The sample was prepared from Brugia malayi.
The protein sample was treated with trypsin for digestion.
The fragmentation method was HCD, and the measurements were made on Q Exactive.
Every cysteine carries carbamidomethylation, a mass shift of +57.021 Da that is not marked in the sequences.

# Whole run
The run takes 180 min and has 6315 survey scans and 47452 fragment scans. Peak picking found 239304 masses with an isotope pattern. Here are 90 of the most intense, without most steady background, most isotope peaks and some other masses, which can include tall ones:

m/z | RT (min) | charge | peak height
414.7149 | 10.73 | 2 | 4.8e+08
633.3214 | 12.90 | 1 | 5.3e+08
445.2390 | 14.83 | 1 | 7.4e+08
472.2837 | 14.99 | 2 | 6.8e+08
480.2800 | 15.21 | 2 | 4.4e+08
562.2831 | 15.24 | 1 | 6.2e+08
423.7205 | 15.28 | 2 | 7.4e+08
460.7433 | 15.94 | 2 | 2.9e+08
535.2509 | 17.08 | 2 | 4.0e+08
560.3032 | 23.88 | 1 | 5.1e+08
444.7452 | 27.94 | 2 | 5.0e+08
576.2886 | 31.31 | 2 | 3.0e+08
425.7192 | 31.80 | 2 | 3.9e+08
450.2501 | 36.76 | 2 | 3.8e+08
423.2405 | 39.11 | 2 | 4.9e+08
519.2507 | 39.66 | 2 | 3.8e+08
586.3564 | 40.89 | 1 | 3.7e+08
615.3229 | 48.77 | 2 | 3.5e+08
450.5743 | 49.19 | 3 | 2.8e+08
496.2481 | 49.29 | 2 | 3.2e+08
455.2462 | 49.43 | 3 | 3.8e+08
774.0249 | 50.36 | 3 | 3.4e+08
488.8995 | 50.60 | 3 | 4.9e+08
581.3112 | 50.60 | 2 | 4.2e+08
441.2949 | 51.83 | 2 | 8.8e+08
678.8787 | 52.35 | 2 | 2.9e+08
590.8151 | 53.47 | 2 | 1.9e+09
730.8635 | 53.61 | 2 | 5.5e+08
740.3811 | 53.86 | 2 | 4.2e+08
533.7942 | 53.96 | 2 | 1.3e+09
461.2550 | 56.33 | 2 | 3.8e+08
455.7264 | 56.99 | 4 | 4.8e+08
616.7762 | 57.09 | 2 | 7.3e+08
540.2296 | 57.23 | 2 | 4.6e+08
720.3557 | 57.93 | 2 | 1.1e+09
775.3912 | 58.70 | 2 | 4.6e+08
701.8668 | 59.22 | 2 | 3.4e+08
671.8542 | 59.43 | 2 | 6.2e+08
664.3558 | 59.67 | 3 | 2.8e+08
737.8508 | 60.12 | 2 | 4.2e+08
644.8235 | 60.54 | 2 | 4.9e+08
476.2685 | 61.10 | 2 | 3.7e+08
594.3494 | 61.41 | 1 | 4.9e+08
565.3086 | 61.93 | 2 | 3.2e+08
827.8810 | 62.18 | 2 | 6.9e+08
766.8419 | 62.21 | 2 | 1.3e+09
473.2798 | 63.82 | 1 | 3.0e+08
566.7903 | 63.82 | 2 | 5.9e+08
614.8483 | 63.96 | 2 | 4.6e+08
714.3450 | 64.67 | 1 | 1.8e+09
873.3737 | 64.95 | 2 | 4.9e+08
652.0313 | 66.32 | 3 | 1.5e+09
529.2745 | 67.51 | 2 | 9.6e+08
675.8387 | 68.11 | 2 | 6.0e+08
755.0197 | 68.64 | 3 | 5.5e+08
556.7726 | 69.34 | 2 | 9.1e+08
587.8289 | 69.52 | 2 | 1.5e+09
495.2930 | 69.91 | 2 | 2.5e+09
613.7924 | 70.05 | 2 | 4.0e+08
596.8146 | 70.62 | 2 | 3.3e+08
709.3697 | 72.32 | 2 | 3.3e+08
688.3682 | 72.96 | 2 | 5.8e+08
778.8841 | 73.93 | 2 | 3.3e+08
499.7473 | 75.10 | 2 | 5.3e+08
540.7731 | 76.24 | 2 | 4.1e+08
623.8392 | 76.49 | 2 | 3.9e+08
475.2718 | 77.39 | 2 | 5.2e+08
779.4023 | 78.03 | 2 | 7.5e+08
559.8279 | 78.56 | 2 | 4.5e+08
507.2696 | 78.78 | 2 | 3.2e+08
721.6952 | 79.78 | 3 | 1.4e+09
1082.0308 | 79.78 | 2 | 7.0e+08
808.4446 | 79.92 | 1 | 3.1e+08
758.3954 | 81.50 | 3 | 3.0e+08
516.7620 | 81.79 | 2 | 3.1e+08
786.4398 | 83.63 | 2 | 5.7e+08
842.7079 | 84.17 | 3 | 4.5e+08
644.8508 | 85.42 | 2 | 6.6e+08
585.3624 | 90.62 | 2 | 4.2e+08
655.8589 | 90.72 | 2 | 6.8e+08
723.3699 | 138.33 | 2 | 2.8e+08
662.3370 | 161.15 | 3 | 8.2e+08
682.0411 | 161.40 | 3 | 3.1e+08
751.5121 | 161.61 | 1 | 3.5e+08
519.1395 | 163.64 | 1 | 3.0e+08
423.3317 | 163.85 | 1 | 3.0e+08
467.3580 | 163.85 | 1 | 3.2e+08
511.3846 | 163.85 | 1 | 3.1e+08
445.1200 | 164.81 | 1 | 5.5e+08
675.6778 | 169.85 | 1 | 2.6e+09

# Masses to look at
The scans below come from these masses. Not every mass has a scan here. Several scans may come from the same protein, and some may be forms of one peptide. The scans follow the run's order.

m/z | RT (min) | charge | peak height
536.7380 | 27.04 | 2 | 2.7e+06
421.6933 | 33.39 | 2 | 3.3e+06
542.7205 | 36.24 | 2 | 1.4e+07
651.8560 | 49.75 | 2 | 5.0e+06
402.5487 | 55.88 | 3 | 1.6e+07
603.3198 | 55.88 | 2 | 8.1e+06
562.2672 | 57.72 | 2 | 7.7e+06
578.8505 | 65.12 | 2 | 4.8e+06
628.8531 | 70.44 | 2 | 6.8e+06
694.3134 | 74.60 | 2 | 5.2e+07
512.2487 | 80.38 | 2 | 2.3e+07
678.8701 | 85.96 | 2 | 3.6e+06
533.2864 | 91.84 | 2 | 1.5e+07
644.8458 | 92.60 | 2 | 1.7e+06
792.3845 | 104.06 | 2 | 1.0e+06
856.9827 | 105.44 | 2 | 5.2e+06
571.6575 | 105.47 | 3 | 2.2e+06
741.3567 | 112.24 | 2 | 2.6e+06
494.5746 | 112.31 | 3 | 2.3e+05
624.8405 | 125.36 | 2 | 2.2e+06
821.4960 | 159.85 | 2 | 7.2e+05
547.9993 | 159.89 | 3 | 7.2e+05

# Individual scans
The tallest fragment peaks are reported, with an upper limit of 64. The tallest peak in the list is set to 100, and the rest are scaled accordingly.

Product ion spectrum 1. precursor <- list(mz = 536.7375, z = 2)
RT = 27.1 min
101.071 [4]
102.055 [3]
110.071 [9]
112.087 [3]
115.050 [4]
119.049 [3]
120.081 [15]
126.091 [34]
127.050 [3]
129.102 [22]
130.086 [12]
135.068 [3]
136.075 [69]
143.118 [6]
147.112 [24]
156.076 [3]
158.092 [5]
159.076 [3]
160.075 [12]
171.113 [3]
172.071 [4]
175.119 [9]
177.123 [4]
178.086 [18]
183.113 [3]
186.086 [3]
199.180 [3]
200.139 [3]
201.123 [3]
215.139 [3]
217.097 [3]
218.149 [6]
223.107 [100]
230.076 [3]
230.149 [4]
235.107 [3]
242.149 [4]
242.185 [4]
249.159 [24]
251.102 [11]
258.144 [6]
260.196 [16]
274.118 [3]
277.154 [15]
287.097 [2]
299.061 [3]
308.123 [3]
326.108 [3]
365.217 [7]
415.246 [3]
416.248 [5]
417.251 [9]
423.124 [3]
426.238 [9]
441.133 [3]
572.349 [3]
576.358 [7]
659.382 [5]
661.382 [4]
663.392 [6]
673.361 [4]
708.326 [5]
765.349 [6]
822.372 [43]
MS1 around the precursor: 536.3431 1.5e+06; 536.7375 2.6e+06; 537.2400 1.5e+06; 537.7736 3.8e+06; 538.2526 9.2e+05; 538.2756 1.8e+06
Interpreted peaks: 115.050 is int. GG, 120.081 is imm. F, 129.102 is y1-H2O, 130.086 is y1-NH3, 136.075 is imm. Y, 147.112 is y1, 172.071 is int. GN, 200.139 is y2-H2O, 201.123 is y2-NH3, 218.149 is y2, 223.107 is a2, 230.076 is int. ND, 251.102 is b2, 287.097 is int. GND, 308.123 is b3, 365.217 is y3, 708.326 is y7, 765.349 is y8, 822.372 is y9
Peptide: SYGGGGNDFAK (99%)
From: RNA helicase (bma-ddx-17.2, A0A0K0IYN0)

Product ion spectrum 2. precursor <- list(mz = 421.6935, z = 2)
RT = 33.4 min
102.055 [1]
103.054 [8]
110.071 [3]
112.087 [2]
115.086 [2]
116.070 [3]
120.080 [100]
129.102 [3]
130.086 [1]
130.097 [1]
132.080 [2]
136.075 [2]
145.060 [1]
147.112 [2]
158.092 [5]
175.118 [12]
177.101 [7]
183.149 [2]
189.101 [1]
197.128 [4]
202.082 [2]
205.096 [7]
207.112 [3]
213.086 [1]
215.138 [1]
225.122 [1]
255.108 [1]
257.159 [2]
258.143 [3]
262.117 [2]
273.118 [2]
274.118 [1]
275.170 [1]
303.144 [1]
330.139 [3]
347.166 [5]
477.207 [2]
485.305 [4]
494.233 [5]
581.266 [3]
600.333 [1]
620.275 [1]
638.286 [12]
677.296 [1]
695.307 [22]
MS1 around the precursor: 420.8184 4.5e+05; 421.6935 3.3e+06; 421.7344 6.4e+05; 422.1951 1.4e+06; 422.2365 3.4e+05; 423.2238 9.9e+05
Interpreted peaks: 112.087 is imm. R-NH3, 120.080 is imm. F, 145.060 is int. GS, 158.092 is y1-NH3, 175.118 is y1, 177.101 is a2, 202.082 is int. GGS, 205.096 is b2, 262.117 is b3, 273.118 is y2-NH3, 330.139 is y3-NH3, 347.166 is y3, 477.207 is y4-NH3, 494.233 is y4, 581.266 is y5, 620.275 is y6-H2O, 638.286 is y6, 677.296 is y7-H2O, 695.307 is y7
Peptide: FGGSFGDR (99%)
From: RNA helicase (bma-ddx-17.2, A0A0K0IYN0)

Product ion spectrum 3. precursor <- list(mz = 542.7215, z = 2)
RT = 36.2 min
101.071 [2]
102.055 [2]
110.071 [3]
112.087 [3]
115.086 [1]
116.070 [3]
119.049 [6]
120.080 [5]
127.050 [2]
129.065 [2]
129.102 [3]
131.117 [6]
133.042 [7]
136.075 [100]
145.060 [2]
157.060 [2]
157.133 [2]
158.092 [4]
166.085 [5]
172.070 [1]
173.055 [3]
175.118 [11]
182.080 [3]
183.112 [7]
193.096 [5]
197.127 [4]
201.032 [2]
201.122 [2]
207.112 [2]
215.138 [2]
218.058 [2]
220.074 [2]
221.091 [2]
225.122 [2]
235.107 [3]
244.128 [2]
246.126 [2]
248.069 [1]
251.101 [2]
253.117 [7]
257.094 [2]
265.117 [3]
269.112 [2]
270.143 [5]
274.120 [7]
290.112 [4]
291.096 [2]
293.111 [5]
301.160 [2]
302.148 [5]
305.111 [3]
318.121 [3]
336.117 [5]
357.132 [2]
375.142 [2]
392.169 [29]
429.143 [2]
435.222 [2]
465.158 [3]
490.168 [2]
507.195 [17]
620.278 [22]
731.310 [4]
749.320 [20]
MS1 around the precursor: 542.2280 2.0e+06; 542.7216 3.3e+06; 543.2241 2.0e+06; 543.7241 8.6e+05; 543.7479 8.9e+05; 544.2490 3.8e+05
Interpreted peaks: 102.055 is imm. E, 112.087 is imm. R-NH3, 133.042 is imm. C(cam), 136.075 is imm. Y, 145.060 is a2, 158.092 is y1-NH3, 173.055 is b2, 175.118 is y1, 193.096 is int. GY-CO, 218.058 is int. GC, 221.091 is int. GY, 265.117 is int. YE-CO, 293.111 is int. YE, 318.121 is y2-NH3, 336.117 is b3, 375.142 is y3-NH3, 392.169 is y3, 465.158 is b4, 490.168 is y4-NH3, 507.195 is y4, 620.278 is y5, 731.310 is y6-H2O, 749.320 is y6
Peptide: DGYELDGCR (99%)
From: RRM domain-containing protein (Bma-rsp-3.3, A0A5S6PD69)

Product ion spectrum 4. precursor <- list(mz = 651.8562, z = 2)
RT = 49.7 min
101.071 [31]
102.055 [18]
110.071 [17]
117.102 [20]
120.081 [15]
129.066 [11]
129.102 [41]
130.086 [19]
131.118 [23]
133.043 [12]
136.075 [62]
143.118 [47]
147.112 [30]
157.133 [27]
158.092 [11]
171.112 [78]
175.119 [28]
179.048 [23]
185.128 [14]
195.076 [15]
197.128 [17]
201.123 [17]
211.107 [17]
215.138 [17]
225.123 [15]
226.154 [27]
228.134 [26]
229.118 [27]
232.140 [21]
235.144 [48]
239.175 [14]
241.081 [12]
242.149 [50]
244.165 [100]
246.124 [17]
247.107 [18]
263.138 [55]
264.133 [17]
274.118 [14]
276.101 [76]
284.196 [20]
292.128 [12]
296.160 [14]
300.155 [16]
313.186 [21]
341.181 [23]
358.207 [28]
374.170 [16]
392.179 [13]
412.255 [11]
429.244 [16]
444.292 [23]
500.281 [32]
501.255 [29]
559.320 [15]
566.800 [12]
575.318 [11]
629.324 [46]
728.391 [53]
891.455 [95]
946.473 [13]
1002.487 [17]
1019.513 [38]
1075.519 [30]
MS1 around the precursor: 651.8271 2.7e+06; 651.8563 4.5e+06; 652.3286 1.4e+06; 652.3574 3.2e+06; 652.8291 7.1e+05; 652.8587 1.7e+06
Interpreted peaks: 101.071 is imm. Q, 102.055 is imm. E, 129.102 is y1-H2O, 130.086 is y1-NH3, 136.075 is imm. Y, 143.118 is a2, 147.112 is y1, 157.133 is int. AI-CO, 171.112 is b2, 185.128 is int. AI, 201.123 is int. VE-CO, 211.107 is int. VE-H2O, 226.154 is y2-H2O, 229.118 is int. VE, 235.144 is int. YV-CO, 242.149 is int. IQ, 244.165 is y2, 263.138 is int. YV, 264.133 is int. QY-CO, 284.196 is b3, 292.128 is int. QY, 300.155 is int. VEA, 313.186 is int. AIQ, 341.181 is y3-NH3, 358.207 is y3, 374.170 is int. YVE-H2O, 392.179 is int. YVE, 412.255 is b4, 429.244 is y4, 500.281 is y5, 501.255 is y9-H2O++, 566.800 is y10++, 575.318 is b5, 629.324 is y6, 728.391 is y7, 891.455 is y8, 1002.487 is y9-NH3, 1019.513 is y9
Peptide: VAIQYVEAANPK (99%)
From: Bm3286 (Bma-rae-1, A0A1P6BIN2)
Probable second peptide in the scan: VQENCIDLVGR, 2+, precursor 651.83. Ions: 175.119 is y1, 228.134 is b2, 232.140 is y2, 444.292 is y4, 559.320 is y5, 946.473 is y8, 1075.519 is y9

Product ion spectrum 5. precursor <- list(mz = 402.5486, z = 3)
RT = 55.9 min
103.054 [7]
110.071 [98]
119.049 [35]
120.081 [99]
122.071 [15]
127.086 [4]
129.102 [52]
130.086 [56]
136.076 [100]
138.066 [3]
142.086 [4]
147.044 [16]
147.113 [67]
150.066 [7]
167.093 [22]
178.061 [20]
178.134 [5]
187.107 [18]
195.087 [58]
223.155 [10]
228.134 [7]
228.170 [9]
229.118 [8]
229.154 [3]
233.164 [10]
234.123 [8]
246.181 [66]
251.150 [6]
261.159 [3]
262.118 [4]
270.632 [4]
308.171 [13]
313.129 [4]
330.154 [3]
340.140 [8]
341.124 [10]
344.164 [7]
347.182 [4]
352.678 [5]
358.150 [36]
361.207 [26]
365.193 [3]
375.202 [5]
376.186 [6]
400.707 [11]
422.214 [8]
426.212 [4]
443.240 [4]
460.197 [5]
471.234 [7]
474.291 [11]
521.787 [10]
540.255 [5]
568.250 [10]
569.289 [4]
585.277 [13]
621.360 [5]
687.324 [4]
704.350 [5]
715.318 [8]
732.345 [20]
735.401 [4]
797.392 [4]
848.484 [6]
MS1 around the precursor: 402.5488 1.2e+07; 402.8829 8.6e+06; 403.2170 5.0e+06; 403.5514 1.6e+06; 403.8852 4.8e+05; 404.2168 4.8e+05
Interpreted peaks: 110.071 is imm. H, 120.081 is imm. F, 129.102 is y1-H2O, 130.086 is y1-NH3, 136.076 is imm. Y, 147.113 is y1, 167.093 is int. GH-CO, 195.087 is int. GH, 223.155 is int. HI-CO, 228.134 is int. IN, 228.170 is y2-H2O, 229.118 is int. ID, 229.154 is y2-NH3, 233.164 is int. FI-CO, 234.123 is int. NF-CO, 246.181 is y2, 251.150 is int. HI, 261.159 is int. FI, 262.118 is int. NF, 308.171 is int. GHI, 330.154 is a3, 340.140 is b3-H2O, 358.150 is b3, 361.207 is y3, 365.193 is int. HIN, 375.202 is int. INF, 376.186 is int. FID, 422.214 is int. GHIN, 443.240 is a4, 471.234 is b4, 474.291 is y4, 521.787 is y9++, 568.250 is b5-NH3, 585.277 is b5, 621.360 is y5, 704.350 is a6, 715.318 is b6-NH3, 732.345 is b6, 735.401 is y6, 848.484 is y7
Peptide: YGHINFIDVK (99%)
From: RRM domain-containing protein (Bma-rsp-3.3, A0A5S6PD69)

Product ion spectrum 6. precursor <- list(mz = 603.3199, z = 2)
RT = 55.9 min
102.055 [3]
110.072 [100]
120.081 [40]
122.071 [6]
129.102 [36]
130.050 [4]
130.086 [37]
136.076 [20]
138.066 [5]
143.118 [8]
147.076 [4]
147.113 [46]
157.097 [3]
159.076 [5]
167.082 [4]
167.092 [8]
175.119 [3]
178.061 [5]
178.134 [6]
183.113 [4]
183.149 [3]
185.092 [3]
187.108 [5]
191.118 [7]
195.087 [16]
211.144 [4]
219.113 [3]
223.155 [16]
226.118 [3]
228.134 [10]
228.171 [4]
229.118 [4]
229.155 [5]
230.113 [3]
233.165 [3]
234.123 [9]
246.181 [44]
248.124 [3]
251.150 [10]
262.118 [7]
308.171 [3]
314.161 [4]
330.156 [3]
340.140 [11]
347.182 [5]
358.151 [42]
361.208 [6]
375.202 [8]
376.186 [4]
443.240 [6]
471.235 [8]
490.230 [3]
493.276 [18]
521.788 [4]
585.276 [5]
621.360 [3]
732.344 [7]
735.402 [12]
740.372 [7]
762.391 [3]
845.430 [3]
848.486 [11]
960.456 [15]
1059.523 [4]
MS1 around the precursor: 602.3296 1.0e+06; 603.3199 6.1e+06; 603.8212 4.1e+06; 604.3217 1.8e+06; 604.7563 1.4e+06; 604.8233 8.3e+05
Same neutral mass as scan 5, at another charge and at about the same time. The peaks in common include scan 5's b6, y1, y2, y3, y5, y6, y7 and y9++.
Interpreted peaks: 110.072 is imm. H, 120.081 is imm. F, 129.102 is y1-H2O, 130.086 is y1-NH3, 136.076 is imm. Y, 147.113 is y1, 167.092 is int. GH-CO, 195.087 is int. GH, 223.155 is int. HI-CO, 228.134 is int. IN, 228.171 is y2-H2O, 229.118 is int. ID, 229.155 is y2-NH3, 234.123 is int. NF-CO, 246.181 is y2, 251.150 is int. HI, 262.118 is int. NF, 308.171 is int. GHI, 330.156 is a3, 340.140 is b3-H2O, 358.151 is b3, 361.208 is y3, 375.202 is int. INF, 376.186 is int. FID, 443.240 is a4, 471.235 is b4, 490.230 is int. NFID, 493.276 is y8++, 521.788 is y9++, 585.276 is b5, 621.360 is y5, 732.344 is b6, 735.402 is y6, 845.430 is b7, 848.486 is y7, 960.456 is b8, 1059.523 is b9
Peptide: YGHINFIDVK (99%)
From: RRM domain-containing protein (Bma-rsp-3.3, A0A5S6PD69)

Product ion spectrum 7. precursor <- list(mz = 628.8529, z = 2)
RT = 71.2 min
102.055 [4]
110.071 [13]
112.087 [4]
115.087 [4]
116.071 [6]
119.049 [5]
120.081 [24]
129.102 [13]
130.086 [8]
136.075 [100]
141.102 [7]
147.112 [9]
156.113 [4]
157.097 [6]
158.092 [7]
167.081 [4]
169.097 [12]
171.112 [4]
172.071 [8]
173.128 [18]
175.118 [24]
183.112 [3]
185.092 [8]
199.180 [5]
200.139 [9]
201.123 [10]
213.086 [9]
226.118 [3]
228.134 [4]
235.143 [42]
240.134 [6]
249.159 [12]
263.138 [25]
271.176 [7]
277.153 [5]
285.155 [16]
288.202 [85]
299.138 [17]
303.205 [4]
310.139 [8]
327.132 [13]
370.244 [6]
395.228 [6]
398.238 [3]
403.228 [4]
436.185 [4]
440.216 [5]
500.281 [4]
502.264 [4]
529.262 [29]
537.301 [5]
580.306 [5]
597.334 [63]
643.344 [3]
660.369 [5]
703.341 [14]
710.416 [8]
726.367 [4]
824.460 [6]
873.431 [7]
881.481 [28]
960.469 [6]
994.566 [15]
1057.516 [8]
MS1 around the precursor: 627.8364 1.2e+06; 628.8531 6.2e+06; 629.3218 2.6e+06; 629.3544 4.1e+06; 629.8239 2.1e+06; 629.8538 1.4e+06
Interpreted peaks: 112.087 is imm. R-NH3, 136.075 is imm. Y, 158.092 is y1-NH3, 171.112 is int. IG, 172.071 is int. GN, 175.118 is y1, 185.092 is int. PD-CO, 200.139 is int. NL-CO, 213.086 is int. PD, 228.134 is int. NL, 235.143 is a2, 249.159 is int. YI-CO, 263.138 is b2, 271.176 is y2-NH3, 277.153 is int. YI, 285.155 is int. IGN, 288.202 is y2, 310.139 is int. PPD, 398.238 is int. IGNL, 403.228 is y3, 500.281 is y4, 580.306 is y5-NH3, 597.334 is y5, 643.344 is b6-NH3, 660.369 is b6, 710.416 is y6, 824.460 is y7, 881.481 is y8, 994.566 is y9
Peptide: VYIGNLPPDIR (99%)
From: RRM domain-containing protein (Bma-rsp-3.3, A0A5S6PD69)
Probable second peptide in the scan: SLPSFTETTFK, 2+, precursor 629.32. Ions: 147.112 is y1, 201.123 is b2, 395.228 is y3, 726.367 is y6, 873.431 is y7, 960.469 is y8, 1057.516 is y9

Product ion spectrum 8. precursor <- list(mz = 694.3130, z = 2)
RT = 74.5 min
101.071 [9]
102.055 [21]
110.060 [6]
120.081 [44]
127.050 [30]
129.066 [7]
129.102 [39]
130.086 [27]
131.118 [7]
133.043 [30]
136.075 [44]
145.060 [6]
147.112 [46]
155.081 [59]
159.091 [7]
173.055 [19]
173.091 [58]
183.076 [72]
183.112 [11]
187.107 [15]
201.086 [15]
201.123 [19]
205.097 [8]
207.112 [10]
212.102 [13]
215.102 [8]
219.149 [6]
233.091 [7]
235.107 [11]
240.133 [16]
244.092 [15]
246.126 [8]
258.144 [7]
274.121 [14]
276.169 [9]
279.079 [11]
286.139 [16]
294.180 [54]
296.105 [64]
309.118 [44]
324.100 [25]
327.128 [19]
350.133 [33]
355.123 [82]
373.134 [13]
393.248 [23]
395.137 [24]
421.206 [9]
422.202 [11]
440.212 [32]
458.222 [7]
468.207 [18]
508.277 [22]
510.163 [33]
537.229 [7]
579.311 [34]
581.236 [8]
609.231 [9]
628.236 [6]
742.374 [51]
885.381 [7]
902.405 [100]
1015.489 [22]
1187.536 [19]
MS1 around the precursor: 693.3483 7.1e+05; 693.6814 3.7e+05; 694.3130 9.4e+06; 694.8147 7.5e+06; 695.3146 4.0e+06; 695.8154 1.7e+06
Interpreted peaks: 101.071 is int. AG-CO, 102.055 is a1, 120.081 is imm. F, 129.066 is int. AG, 129.102 is y1-H2O, 130.086 is y1-NH3, 133.043 is imm. C(cam), 136.075 is imm. Y, 145.060 is int. GD-CO, 147.112 is y1, 173.055 is int. GD, 173.091 is a2, 183.076 is b2-H2O, 187.107 is int. DV-CO, 201.086 is b2, 207.112 is int. YA-CO, 215.102 is int. DV, 235.107 is int. YA, 244.092 is int. AGD, 246.126 is int. IC-CO, 274.121 is int. IC, 276.169 is y2-H2O, 286.139 is int. GDI, 294.180 is y2, 296.105 is int. CY-CO, 324.100 is int. CY, 350.133 is int. YAD, 355.123 is b4-H2O, 373.134 is b4, 393.248 is y3, 395.137 is int. CYA, 468.207 is b5-H2O, 508.277 is y4, 510.163 is int. CYAD, 579.311 is y5, 628.236 is b6-H2O, 742.374 is y6, 885.381 is y7-NH3, 902.405 is y7, 1015.489 is y8, 1187.536 is y10
Peptide: EAGDICYADVFK (99%)
From: RRM domain-containing protein (Bma-rsp-3.3, A0A5S6PD69)

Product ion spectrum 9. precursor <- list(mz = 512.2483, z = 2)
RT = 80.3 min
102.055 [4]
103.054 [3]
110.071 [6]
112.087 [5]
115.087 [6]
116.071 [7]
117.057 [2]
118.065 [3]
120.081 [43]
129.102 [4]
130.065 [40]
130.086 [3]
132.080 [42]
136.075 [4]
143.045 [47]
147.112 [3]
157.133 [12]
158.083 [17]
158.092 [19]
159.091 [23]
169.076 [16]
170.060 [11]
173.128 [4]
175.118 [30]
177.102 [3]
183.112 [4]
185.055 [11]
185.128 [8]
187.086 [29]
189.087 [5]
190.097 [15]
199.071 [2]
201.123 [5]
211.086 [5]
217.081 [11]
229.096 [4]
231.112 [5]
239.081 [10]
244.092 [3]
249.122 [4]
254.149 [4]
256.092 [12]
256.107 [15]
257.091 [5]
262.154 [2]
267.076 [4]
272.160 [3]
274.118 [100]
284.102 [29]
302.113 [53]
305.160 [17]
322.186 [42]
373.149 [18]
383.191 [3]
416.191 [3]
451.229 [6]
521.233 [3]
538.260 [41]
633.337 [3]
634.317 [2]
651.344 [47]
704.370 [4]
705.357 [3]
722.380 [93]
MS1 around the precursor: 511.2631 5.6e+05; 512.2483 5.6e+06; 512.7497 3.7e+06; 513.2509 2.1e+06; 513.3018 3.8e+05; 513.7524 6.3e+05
Interpreted peaks: 102.055 is imm. E, 112.087 is imm. R-NH3, 120.081 is imm. F, 157.133 is int. AL-CO, 158.092 is y1-NH3, 159.091 is imm. W, 173.128 is int. LS-CO, 175.118 is y1, 183.112 is int. LS-H2O, 185.128 is int. AL, 189.087 is int. SE-CO, 199.071 is int. SE-H2O, 201.123 is int. LS, 217.081 is int. SE, 254.149 is int. ALS-H2O, 272.160 is int. ALS, 274.118 is a2, 284.102 is b2-H2O, 302.113 is b2, 305.160 is y2-NH3, 322.186 is y2, 373.149 is b3, 451.229 is y3, 521.233 is y4-NH3, 538.260 is y4, 633.337 is y5-H2O, 634.317 is y5-NH3, 651.344 is y5, 704.370 is y6-H2O, 705.357 is y6-NH3, 722.380 is y6
Peptide: DWALSEFR (99%)
From: RNA helicase (bma-ddx-17.2, A0A0K0IYN0)

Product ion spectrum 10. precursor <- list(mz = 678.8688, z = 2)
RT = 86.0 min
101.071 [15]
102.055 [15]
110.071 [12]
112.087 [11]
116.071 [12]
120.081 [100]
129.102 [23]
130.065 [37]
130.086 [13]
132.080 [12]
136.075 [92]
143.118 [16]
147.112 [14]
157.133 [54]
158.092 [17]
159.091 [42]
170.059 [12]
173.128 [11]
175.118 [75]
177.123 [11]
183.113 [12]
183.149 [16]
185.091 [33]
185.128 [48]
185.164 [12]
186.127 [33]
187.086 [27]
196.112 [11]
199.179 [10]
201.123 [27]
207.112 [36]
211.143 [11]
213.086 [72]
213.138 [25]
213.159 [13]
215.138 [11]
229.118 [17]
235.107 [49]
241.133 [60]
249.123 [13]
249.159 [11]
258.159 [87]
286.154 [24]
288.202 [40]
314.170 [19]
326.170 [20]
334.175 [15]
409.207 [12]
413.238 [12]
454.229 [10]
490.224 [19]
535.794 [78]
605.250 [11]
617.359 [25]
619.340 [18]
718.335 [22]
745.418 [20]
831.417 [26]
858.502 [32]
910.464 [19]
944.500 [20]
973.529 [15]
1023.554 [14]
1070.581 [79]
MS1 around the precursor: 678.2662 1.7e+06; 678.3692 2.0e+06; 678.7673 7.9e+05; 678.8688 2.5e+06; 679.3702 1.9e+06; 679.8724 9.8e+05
Interpreted peaks: 102.055 is imm. E, 112.087 is imm. R-NH3, 157.133 is a2, 158.092 is y1-NH3, 175.118 is y1, 185.128 is b2, 314.170 is b3, 413.238 is b4, 490.224 is y4, 605.250 is y5, 718.335 is y6, 831.417 is y7, 944.500 is y8
Peptide: ALEVLIIDEADR (99%)
From: ATP-dependent RNA helicase (A0A8L7TH59)

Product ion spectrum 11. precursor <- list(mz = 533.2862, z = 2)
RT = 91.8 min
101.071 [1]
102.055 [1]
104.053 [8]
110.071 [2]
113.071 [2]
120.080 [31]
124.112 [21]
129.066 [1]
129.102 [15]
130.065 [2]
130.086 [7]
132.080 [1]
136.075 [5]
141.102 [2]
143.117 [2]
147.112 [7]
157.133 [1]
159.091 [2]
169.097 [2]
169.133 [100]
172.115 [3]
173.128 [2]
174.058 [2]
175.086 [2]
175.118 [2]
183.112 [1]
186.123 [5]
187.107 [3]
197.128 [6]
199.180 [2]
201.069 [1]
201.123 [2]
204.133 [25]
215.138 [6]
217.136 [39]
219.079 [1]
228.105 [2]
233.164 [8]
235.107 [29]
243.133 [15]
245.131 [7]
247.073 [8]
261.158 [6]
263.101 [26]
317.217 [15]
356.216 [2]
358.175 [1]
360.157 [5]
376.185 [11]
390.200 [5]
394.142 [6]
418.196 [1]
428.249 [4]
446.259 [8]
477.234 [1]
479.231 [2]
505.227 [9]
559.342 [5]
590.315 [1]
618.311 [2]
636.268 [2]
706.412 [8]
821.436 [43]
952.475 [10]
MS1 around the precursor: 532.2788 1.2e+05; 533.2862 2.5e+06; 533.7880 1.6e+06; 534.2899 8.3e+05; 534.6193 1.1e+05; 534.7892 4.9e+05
Interpreted peaks: 102.055 is imm. E, 104.053 is imm. M, 120.080 is imm. F, 129.102 is y1-H2O, 130.086 is y1-NH3, 147.112 is y1, 186.123 is y2-H2O, 187.107 is y2-NH3, 204.133 is y2, 215.138 is int. LE-CO, 217.136 is a2, 219.079 is int. MD-CO, 233.164 is int. FL-CO, 235.107 is int. DF-CO, 243.133 is int. LE, 245.131 is b2, 247.073 is int. MD, 261.158 is int. FL, 263.101 is int. DF, 317.217 is y3, 356.216 is int. LEI, 360.157 is b3, 376.185 is int. DFL, 390.200 is int. FLE, 394.142 is int. MDF, 428.249 is y4-H2O, 446.259 is y4, 505.227 is int. DFLE, 559.342 is y5, 706.412 is y6, 821.436 is y7, 952.475 is y8
Peptide: LMDFLEIGK (99%)
From: RNA helicase (bma-ddx-17.2, A0A0K0IYN0)

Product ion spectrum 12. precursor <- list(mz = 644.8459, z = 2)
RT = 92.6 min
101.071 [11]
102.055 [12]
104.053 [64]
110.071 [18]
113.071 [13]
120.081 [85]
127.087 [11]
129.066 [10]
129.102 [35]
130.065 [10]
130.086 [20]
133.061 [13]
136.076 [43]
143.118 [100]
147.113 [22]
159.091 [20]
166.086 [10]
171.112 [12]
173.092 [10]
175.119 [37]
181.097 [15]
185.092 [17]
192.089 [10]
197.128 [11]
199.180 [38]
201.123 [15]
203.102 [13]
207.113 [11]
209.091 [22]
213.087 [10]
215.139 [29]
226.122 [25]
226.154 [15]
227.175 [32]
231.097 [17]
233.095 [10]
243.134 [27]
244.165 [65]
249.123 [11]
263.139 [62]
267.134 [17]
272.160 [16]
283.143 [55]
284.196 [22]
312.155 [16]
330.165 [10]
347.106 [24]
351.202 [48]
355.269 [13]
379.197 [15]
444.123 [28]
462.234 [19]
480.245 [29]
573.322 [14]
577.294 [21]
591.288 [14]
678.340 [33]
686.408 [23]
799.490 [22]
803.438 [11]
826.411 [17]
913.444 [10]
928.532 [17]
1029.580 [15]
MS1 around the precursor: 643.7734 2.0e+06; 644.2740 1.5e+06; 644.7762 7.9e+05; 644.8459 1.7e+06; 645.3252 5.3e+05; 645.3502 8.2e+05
Interpreted peaks: 101.071 is a2, 102.055 is imm. E, 104.053 is imm. M, 129.066 is b2, 129.102 is y1-H2O, 130.086 is y1-NH3, 147.113 is y1, 226.154 is y2-H2O, 244.165 is y2, 573.322 is y5, 686.408 is y6, 799.490 is y7, 928.532 is y8, 1029.580 is y9
Peptide: AGMTEILESLPK (99%)
From: ATP-dependent RNA helicase (A0A8L7TH59)

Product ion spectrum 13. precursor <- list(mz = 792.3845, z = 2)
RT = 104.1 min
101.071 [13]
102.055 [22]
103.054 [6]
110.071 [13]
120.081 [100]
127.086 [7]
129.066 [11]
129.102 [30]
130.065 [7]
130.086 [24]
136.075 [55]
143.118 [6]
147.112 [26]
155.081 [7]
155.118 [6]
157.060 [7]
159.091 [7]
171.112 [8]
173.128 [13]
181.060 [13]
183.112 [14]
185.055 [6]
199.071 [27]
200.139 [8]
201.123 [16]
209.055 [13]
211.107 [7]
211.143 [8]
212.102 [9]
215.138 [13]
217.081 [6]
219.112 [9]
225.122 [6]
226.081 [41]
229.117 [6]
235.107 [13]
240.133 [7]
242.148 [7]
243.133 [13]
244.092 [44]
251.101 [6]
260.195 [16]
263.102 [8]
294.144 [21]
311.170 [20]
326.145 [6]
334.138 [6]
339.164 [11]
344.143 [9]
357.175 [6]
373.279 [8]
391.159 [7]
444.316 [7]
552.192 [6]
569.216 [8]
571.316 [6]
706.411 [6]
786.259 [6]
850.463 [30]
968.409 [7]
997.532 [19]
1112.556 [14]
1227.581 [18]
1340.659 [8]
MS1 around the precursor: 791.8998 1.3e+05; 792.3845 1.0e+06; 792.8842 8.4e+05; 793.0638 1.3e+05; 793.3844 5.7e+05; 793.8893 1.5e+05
Interpreted peaks: 102.055 is a1, 120.081 is imm. F, 129.102 is y1-H2O, 130.086 is y1-NH3, 147.112 is y1, 201.123 is int. ID-CO, 219.112 is int. FA, 226.081 is b2-H2O, 229.117 is int. ID, 235.107 is int. DF-CO, 244.092 is b2, 260.195 is y2, 263.102 is int. DF, 334.138 is int. DFA, 339.164 is b3-H2O, 344.143 is int. IDD, 357.175 is b3, 373.279 is y3, 444.316 is y4, 569.216 is b5-H2O, 706.411 is y6, 850.463 is y8, 997.532 is y9, 1112.556 is y10, 1227.581 is y11, 1340.659 is y12
Peptide: ENIDDFGSDFALLK (99%)
From: ATP-dependent RNA helicase (A0A8L7TH59)

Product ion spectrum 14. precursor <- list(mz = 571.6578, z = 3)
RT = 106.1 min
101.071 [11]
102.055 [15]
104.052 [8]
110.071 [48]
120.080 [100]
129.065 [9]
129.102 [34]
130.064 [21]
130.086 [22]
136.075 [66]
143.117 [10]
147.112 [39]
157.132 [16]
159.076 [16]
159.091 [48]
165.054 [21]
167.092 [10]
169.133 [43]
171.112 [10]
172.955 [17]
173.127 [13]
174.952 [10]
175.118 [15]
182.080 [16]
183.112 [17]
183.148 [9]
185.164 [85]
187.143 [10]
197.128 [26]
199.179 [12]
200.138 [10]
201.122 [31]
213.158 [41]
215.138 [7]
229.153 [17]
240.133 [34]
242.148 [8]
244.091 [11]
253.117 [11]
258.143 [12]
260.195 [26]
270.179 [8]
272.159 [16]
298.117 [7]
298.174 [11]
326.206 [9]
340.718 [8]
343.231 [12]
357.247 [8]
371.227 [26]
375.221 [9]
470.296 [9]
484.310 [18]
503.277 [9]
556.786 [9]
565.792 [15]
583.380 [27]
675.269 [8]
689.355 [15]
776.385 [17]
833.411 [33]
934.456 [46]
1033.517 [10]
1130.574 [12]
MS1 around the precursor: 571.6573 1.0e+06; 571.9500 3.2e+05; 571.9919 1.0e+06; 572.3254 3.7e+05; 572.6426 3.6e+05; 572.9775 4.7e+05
Interpreted peaks: 101.071 is imm. Q, 129.102 is y1-H2O, 130.086 is y1-NH3, 147.112 is y1, 159.091 is imm. W, 185.164 is a2, 213.158 is b2, 240.133 is int. VTG-H2O, 258.143 is int. VTG, 260.195 is y2, 272.159 is int. TGL, 298.174 is int. PVT, 371.227 is int. LVTG, 375.221 is y3, 470.296 is b5, 503.277 is y4, 556.786 is y10-H2O++, 565.792 is y10++, 583.380 is b6, 689.355 is y5, 776.385 is y6, 833.411 is y7, 934.456 is y8, 1033.517 is y9, 1130.574 is y10
Peptide: VLVTGLPVTGSWQDLK (99%)
From: RRM domain-containing protein (Bma-rsp-3.3, A0A5S6PD69)

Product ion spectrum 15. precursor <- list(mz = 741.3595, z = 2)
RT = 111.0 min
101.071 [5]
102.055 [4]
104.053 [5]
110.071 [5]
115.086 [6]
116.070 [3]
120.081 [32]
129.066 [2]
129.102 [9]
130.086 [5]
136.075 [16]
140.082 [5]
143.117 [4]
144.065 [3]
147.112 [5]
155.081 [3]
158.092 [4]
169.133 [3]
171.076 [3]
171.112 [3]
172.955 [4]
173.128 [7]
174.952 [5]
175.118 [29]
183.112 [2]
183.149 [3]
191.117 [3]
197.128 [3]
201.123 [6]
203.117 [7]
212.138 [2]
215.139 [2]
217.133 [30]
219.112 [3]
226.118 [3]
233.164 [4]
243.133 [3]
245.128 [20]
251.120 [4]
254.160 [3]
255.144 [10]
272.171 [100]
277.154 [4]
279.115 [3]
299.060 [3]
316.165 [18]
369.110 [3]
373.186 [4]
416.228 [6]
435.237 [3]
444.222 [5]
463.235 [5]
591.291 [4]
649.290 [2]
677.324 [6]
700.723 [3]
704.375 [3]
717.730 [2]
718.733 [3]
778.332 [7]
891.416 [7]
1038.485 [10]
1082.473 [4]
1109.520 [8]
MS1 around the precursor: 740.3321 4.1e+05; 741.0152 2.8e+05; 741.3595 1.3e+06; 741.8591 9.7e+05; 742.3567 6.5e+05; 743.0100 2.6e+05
Interpreted peaks: 101.071 is a2, 102.055 is imm. E, 120.081 is imm. F, 129.066 is b2, 158.092 is y1-NH3, 175.118 is y1, 191.117 is int. FA-CO, 215.139 is int. IE-CO, 217.133 is int. PF-CO, 219.112 is int. FA, 226.118 is b3, 243.133 is int. IE, 245.128 is int. PF, 254.160 is y2-H2O, 255.144 is y2-NH3, 272.171 is y2, 316.165 is int. APF, 373.186 is b4, 416.228 is a5, 444.222 is b5, 463.235 is int. PFAF, 591.291 is b6, 649.290 is y5, 677.324 is y11++, 704.375 is b7, 778.332 is y6, 891.416 is y7, 1038.485 is y8, 1109.520 is y9
Peptide: GAPFAFIEFDDPR (99%)
From: RRM domain-containing protein (Bma-rsp-3.3, A0A5S6PD69)

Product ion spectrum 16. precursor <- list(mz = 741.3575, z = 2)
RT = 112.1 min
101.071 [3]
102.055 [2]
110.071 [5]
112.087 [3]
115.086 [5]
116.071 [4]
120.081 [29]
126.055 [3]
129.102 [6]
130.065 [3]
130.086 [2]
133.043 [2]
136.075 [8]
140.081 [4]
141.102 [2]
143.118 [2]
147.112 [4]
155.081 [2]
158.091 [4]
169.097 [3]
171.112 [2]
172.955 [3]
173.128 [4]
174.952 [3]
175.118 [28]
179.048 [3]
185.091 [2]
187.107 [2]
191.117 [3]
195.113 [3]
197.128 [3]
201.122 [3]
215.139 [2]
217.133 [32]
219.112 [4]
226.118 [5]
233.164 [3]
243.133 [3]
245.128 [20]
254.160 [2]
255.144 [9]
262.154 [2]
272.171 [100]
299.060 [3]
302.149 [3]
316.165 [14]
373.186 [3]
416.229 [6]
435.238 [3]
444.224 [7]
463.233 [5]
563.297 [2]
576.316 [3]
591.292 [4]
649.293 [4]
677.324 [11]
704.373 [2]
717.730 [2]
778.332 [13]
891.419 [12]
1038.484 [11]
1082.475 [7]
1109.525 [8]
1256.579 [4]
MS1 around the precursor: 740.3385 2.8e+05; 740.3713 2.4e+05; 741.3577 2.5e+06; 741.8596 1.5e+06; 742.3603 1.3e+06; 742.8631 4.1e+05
Same precursor as scan 15. The peaks in common include that scan's y1, y2, y5, y6, y7, y8, y9 and y11++.
Interpreted peaks: 101.071 is a2, 102.055 is imm. E, 112.087 is imm. R-NH3, 120.081 is imm. F, 141.102 is int. AP-CO, 158.091 is y1-NH3, 169.097 is int. AP, 175.118 is y1, 191.117 is int. FA-CO, 215.139 is int. IE-CO, 217.133 is int. PF-CO, 219.112 is int. FA, 226.118 is b3, 243.133 is int. IE, 245.128 is int. PF, 254.160 is y2-H2O, 255.144 is y2-NH3, 272.171 is y2, 316.165 is int. APF, 373.186 is b4, 416.229 is a5, 444.224 is b5, 463.233 is int. PFAF, 563.297 is a6, 576.316 is int. PFAFI, 591.292 is b6, 649.293 is y5, 677.324 is y11++, 704.373 is b7, 778.332 is y6, 891.419 is y7, 1038.484 is y8, 1109.525 is y9, 1256.579 is y10
Peptide: GAPFAFIEFDDPR (99%)
From: RRM domain-containing protein (Bma-rsp-3.3, A0A5S6PD69)

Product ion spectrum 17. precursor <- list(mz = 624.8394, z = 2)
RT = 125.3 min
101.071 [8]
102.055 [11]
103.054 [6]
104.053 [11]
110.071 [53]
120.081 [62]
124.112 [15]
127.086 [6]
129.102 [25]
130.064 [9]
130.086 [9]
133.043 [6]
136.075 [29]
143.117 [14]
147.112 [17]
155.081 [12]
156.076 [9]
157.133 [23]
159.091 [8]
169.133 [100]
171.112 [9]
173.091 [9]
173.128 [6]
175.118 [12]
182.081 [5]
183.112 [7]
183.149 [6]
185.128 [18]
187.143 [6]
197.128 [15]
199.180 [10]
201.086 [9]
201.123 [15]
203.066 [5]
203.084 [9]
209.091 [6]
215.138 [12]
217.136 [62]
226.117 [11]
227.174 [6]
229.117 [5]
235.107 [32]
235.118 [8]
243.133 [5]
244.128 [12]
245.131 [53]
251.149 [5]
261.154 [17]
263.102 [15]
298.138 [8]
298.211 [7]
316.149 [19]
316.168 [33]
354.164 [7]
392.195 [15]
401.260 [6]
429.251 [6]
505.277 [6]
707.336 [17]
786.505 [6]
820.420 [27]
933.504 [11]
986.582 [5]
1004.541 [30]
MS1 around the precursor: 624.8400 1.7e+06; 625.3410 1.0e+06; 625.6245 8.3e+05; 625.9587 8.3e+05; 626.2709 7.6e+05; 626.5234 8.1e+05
Interpreted peaks: 104.053 is imm. M, 129.102 is y1-H2O, 130.086 is y1-NH3, 147.112 is y1, 217.136 is a2, 244.128 is y2-NH3, 245.131 is b2, 261.154 is y2, 298.138 is int. LSD-H2O, 298.211 is int. AIL, 316.149 is int. LSD, 316.168 is b3, 392.195 is y3, 401.260 is a4, 429.251 is b4, 505.277 is y4, 707.336 is y6, 820.420 is y7, 933.504 is y8, 1004.541 is y9
Peptide: LMAILSDIMNK (99%)
From: RNA helicase (bma-ddx-17.2, A0A0K0IYN0)

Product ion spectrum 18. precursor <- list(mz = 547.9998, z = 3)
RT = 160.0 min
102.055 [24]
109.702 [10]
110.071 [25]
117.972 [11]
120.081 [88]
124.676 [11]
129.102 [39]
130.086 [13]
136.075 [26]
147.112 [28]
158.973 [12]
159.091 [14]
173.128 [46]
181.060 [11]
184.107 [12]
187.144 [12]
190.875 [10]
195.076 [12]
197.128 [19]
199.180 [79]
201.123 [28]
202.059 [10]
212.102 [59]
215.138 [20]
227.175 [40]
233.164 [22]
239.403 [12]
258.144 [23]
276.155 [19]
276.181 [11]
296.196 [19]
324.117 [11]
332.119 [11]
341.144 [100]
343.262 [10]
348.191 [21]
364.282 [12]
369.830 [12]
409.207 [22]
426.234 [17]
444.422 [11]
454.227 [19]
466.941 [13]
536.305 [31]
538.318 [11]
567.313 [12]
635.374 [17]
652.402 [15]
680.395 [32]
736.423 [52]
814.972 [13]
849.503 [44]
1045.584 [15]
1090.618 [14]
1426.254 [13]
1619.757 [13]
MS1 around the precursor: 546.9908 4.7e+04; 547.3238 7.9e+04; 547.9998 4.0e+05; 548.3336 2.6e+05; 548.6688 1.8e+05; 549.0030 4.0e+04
Interpreted peaks: 102.055 is imm. E, 120.081 is imm. F, 129.102 is y1-H2O, 130.086 is y1-NH3, 147.112 is y1, 199.180 is a2, 227.175 is b2, 258.144 is y2-H2O, 276.155 is y2, 341.144 is int. PNE, 348.191 is int. TVF, 454.227 is int. LPNE, 536.305 is y4, 567.313 is int. PNEIL, 635.374 is y5, 652.402 is a6, 680.395 is b6, 736.423 is y6, 849.503 is y7
Peptide: LLLPNEILTVFIEK (99%)
From: ATP-dependent RNA helicase (A0A8L7TH59)

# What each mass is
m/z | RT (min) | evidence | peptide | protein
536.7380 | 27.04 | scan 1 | SYGGGGNDFAK | bma-ddx-17.2
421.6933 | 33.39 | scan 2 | FGGSFGDR | bma-ddx-17.2
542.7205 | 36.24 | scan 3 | DGYELDGCR | Bma-rsp-3.3
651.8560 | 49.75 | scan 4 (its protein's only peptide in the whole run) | VAIQYVEAANPK | Bma-rae-1 (rests on one peptide)
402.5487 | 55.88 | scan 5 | YGHINFIDVK | Bma-rsp-3.3
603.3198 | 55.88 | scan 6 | YGHINFIDVK | Bma-rsp-3.3
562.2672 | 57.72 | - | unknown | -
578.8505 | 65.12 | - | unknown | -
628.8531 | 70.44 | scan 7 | VYIGNLPPDIR | Bma-rsp-3.3
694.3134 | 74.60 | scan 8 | EAGDICYADVFK | Bma-rsp-3.3
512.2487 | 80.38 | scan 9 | DWALSEFR | bma-ddx-17.2
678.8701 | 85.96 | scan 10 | ALEVLIIDEADR | ATP-dependent RNA helicase (A0A8L7TH59)
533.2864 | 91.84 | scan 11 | LMDFLEIGK | bma-ddx-17.2
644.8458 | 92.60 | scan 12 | AGMTEILESLPK | ATP-dependent RNA helicase (A0A8L7TH59)
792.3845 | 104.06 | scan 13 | ENIDDFGSDFALLK | ATP-dependent RNA helicase (A0A8L7TH59)
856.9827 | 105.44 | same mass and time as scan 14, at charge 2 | VLVTGLPVTGSWQDLK | Bma-rsp-3.3
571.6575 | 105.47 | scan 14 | VLVTGLPVTGSWQDLK | Bma-rsp-3.3
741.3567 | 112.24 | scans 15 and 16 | GAPFAFIEFDDPR | Bma-rsp-3.3
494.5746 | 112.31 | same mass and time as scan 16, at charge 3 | GAPFAFIEFDDPR | Bma-rsp-3.3
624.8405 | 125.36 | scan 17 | LMAILSDIMNK | bma-ddx-17.2
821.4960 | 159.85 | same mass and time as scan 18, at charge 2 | LLLPNEILTVFIEK | ATP-dependent RNA helicase (A0A8L7TH59)
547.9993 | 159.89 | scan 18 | LLLPNEILTVFIEK | ATP-dependent RNA helicase (A0A8L7TH59)

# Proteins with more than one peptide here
- Scans 1, 2, 9, 11 and 17: 5 peptides of RNA helicase (bma-ddx-17.2, A0A0K0IYN0). These scans cover residues 54-61, 262-270, 363-373, 435-442 and 547-557 of its 573 residues.
- Scans 3, 5, 6, 7, 8, 14, 15 and 16: 6 peptides of RRM domain-containing protein (Bma-rsp-3.3, A0A5S6PD69). These scans cover residues 9-19, 30-39, 43-55, 65-73, 118-133 and 138-149 of its 237 residues.
- Scans 10, 12, 13 and 18: 4 peptides of ATP-dependent RNA helicase (A0A8L7TH59). These scans cover residues 11-24, 158-169, 177-188 and 543-556 of its 577 residues.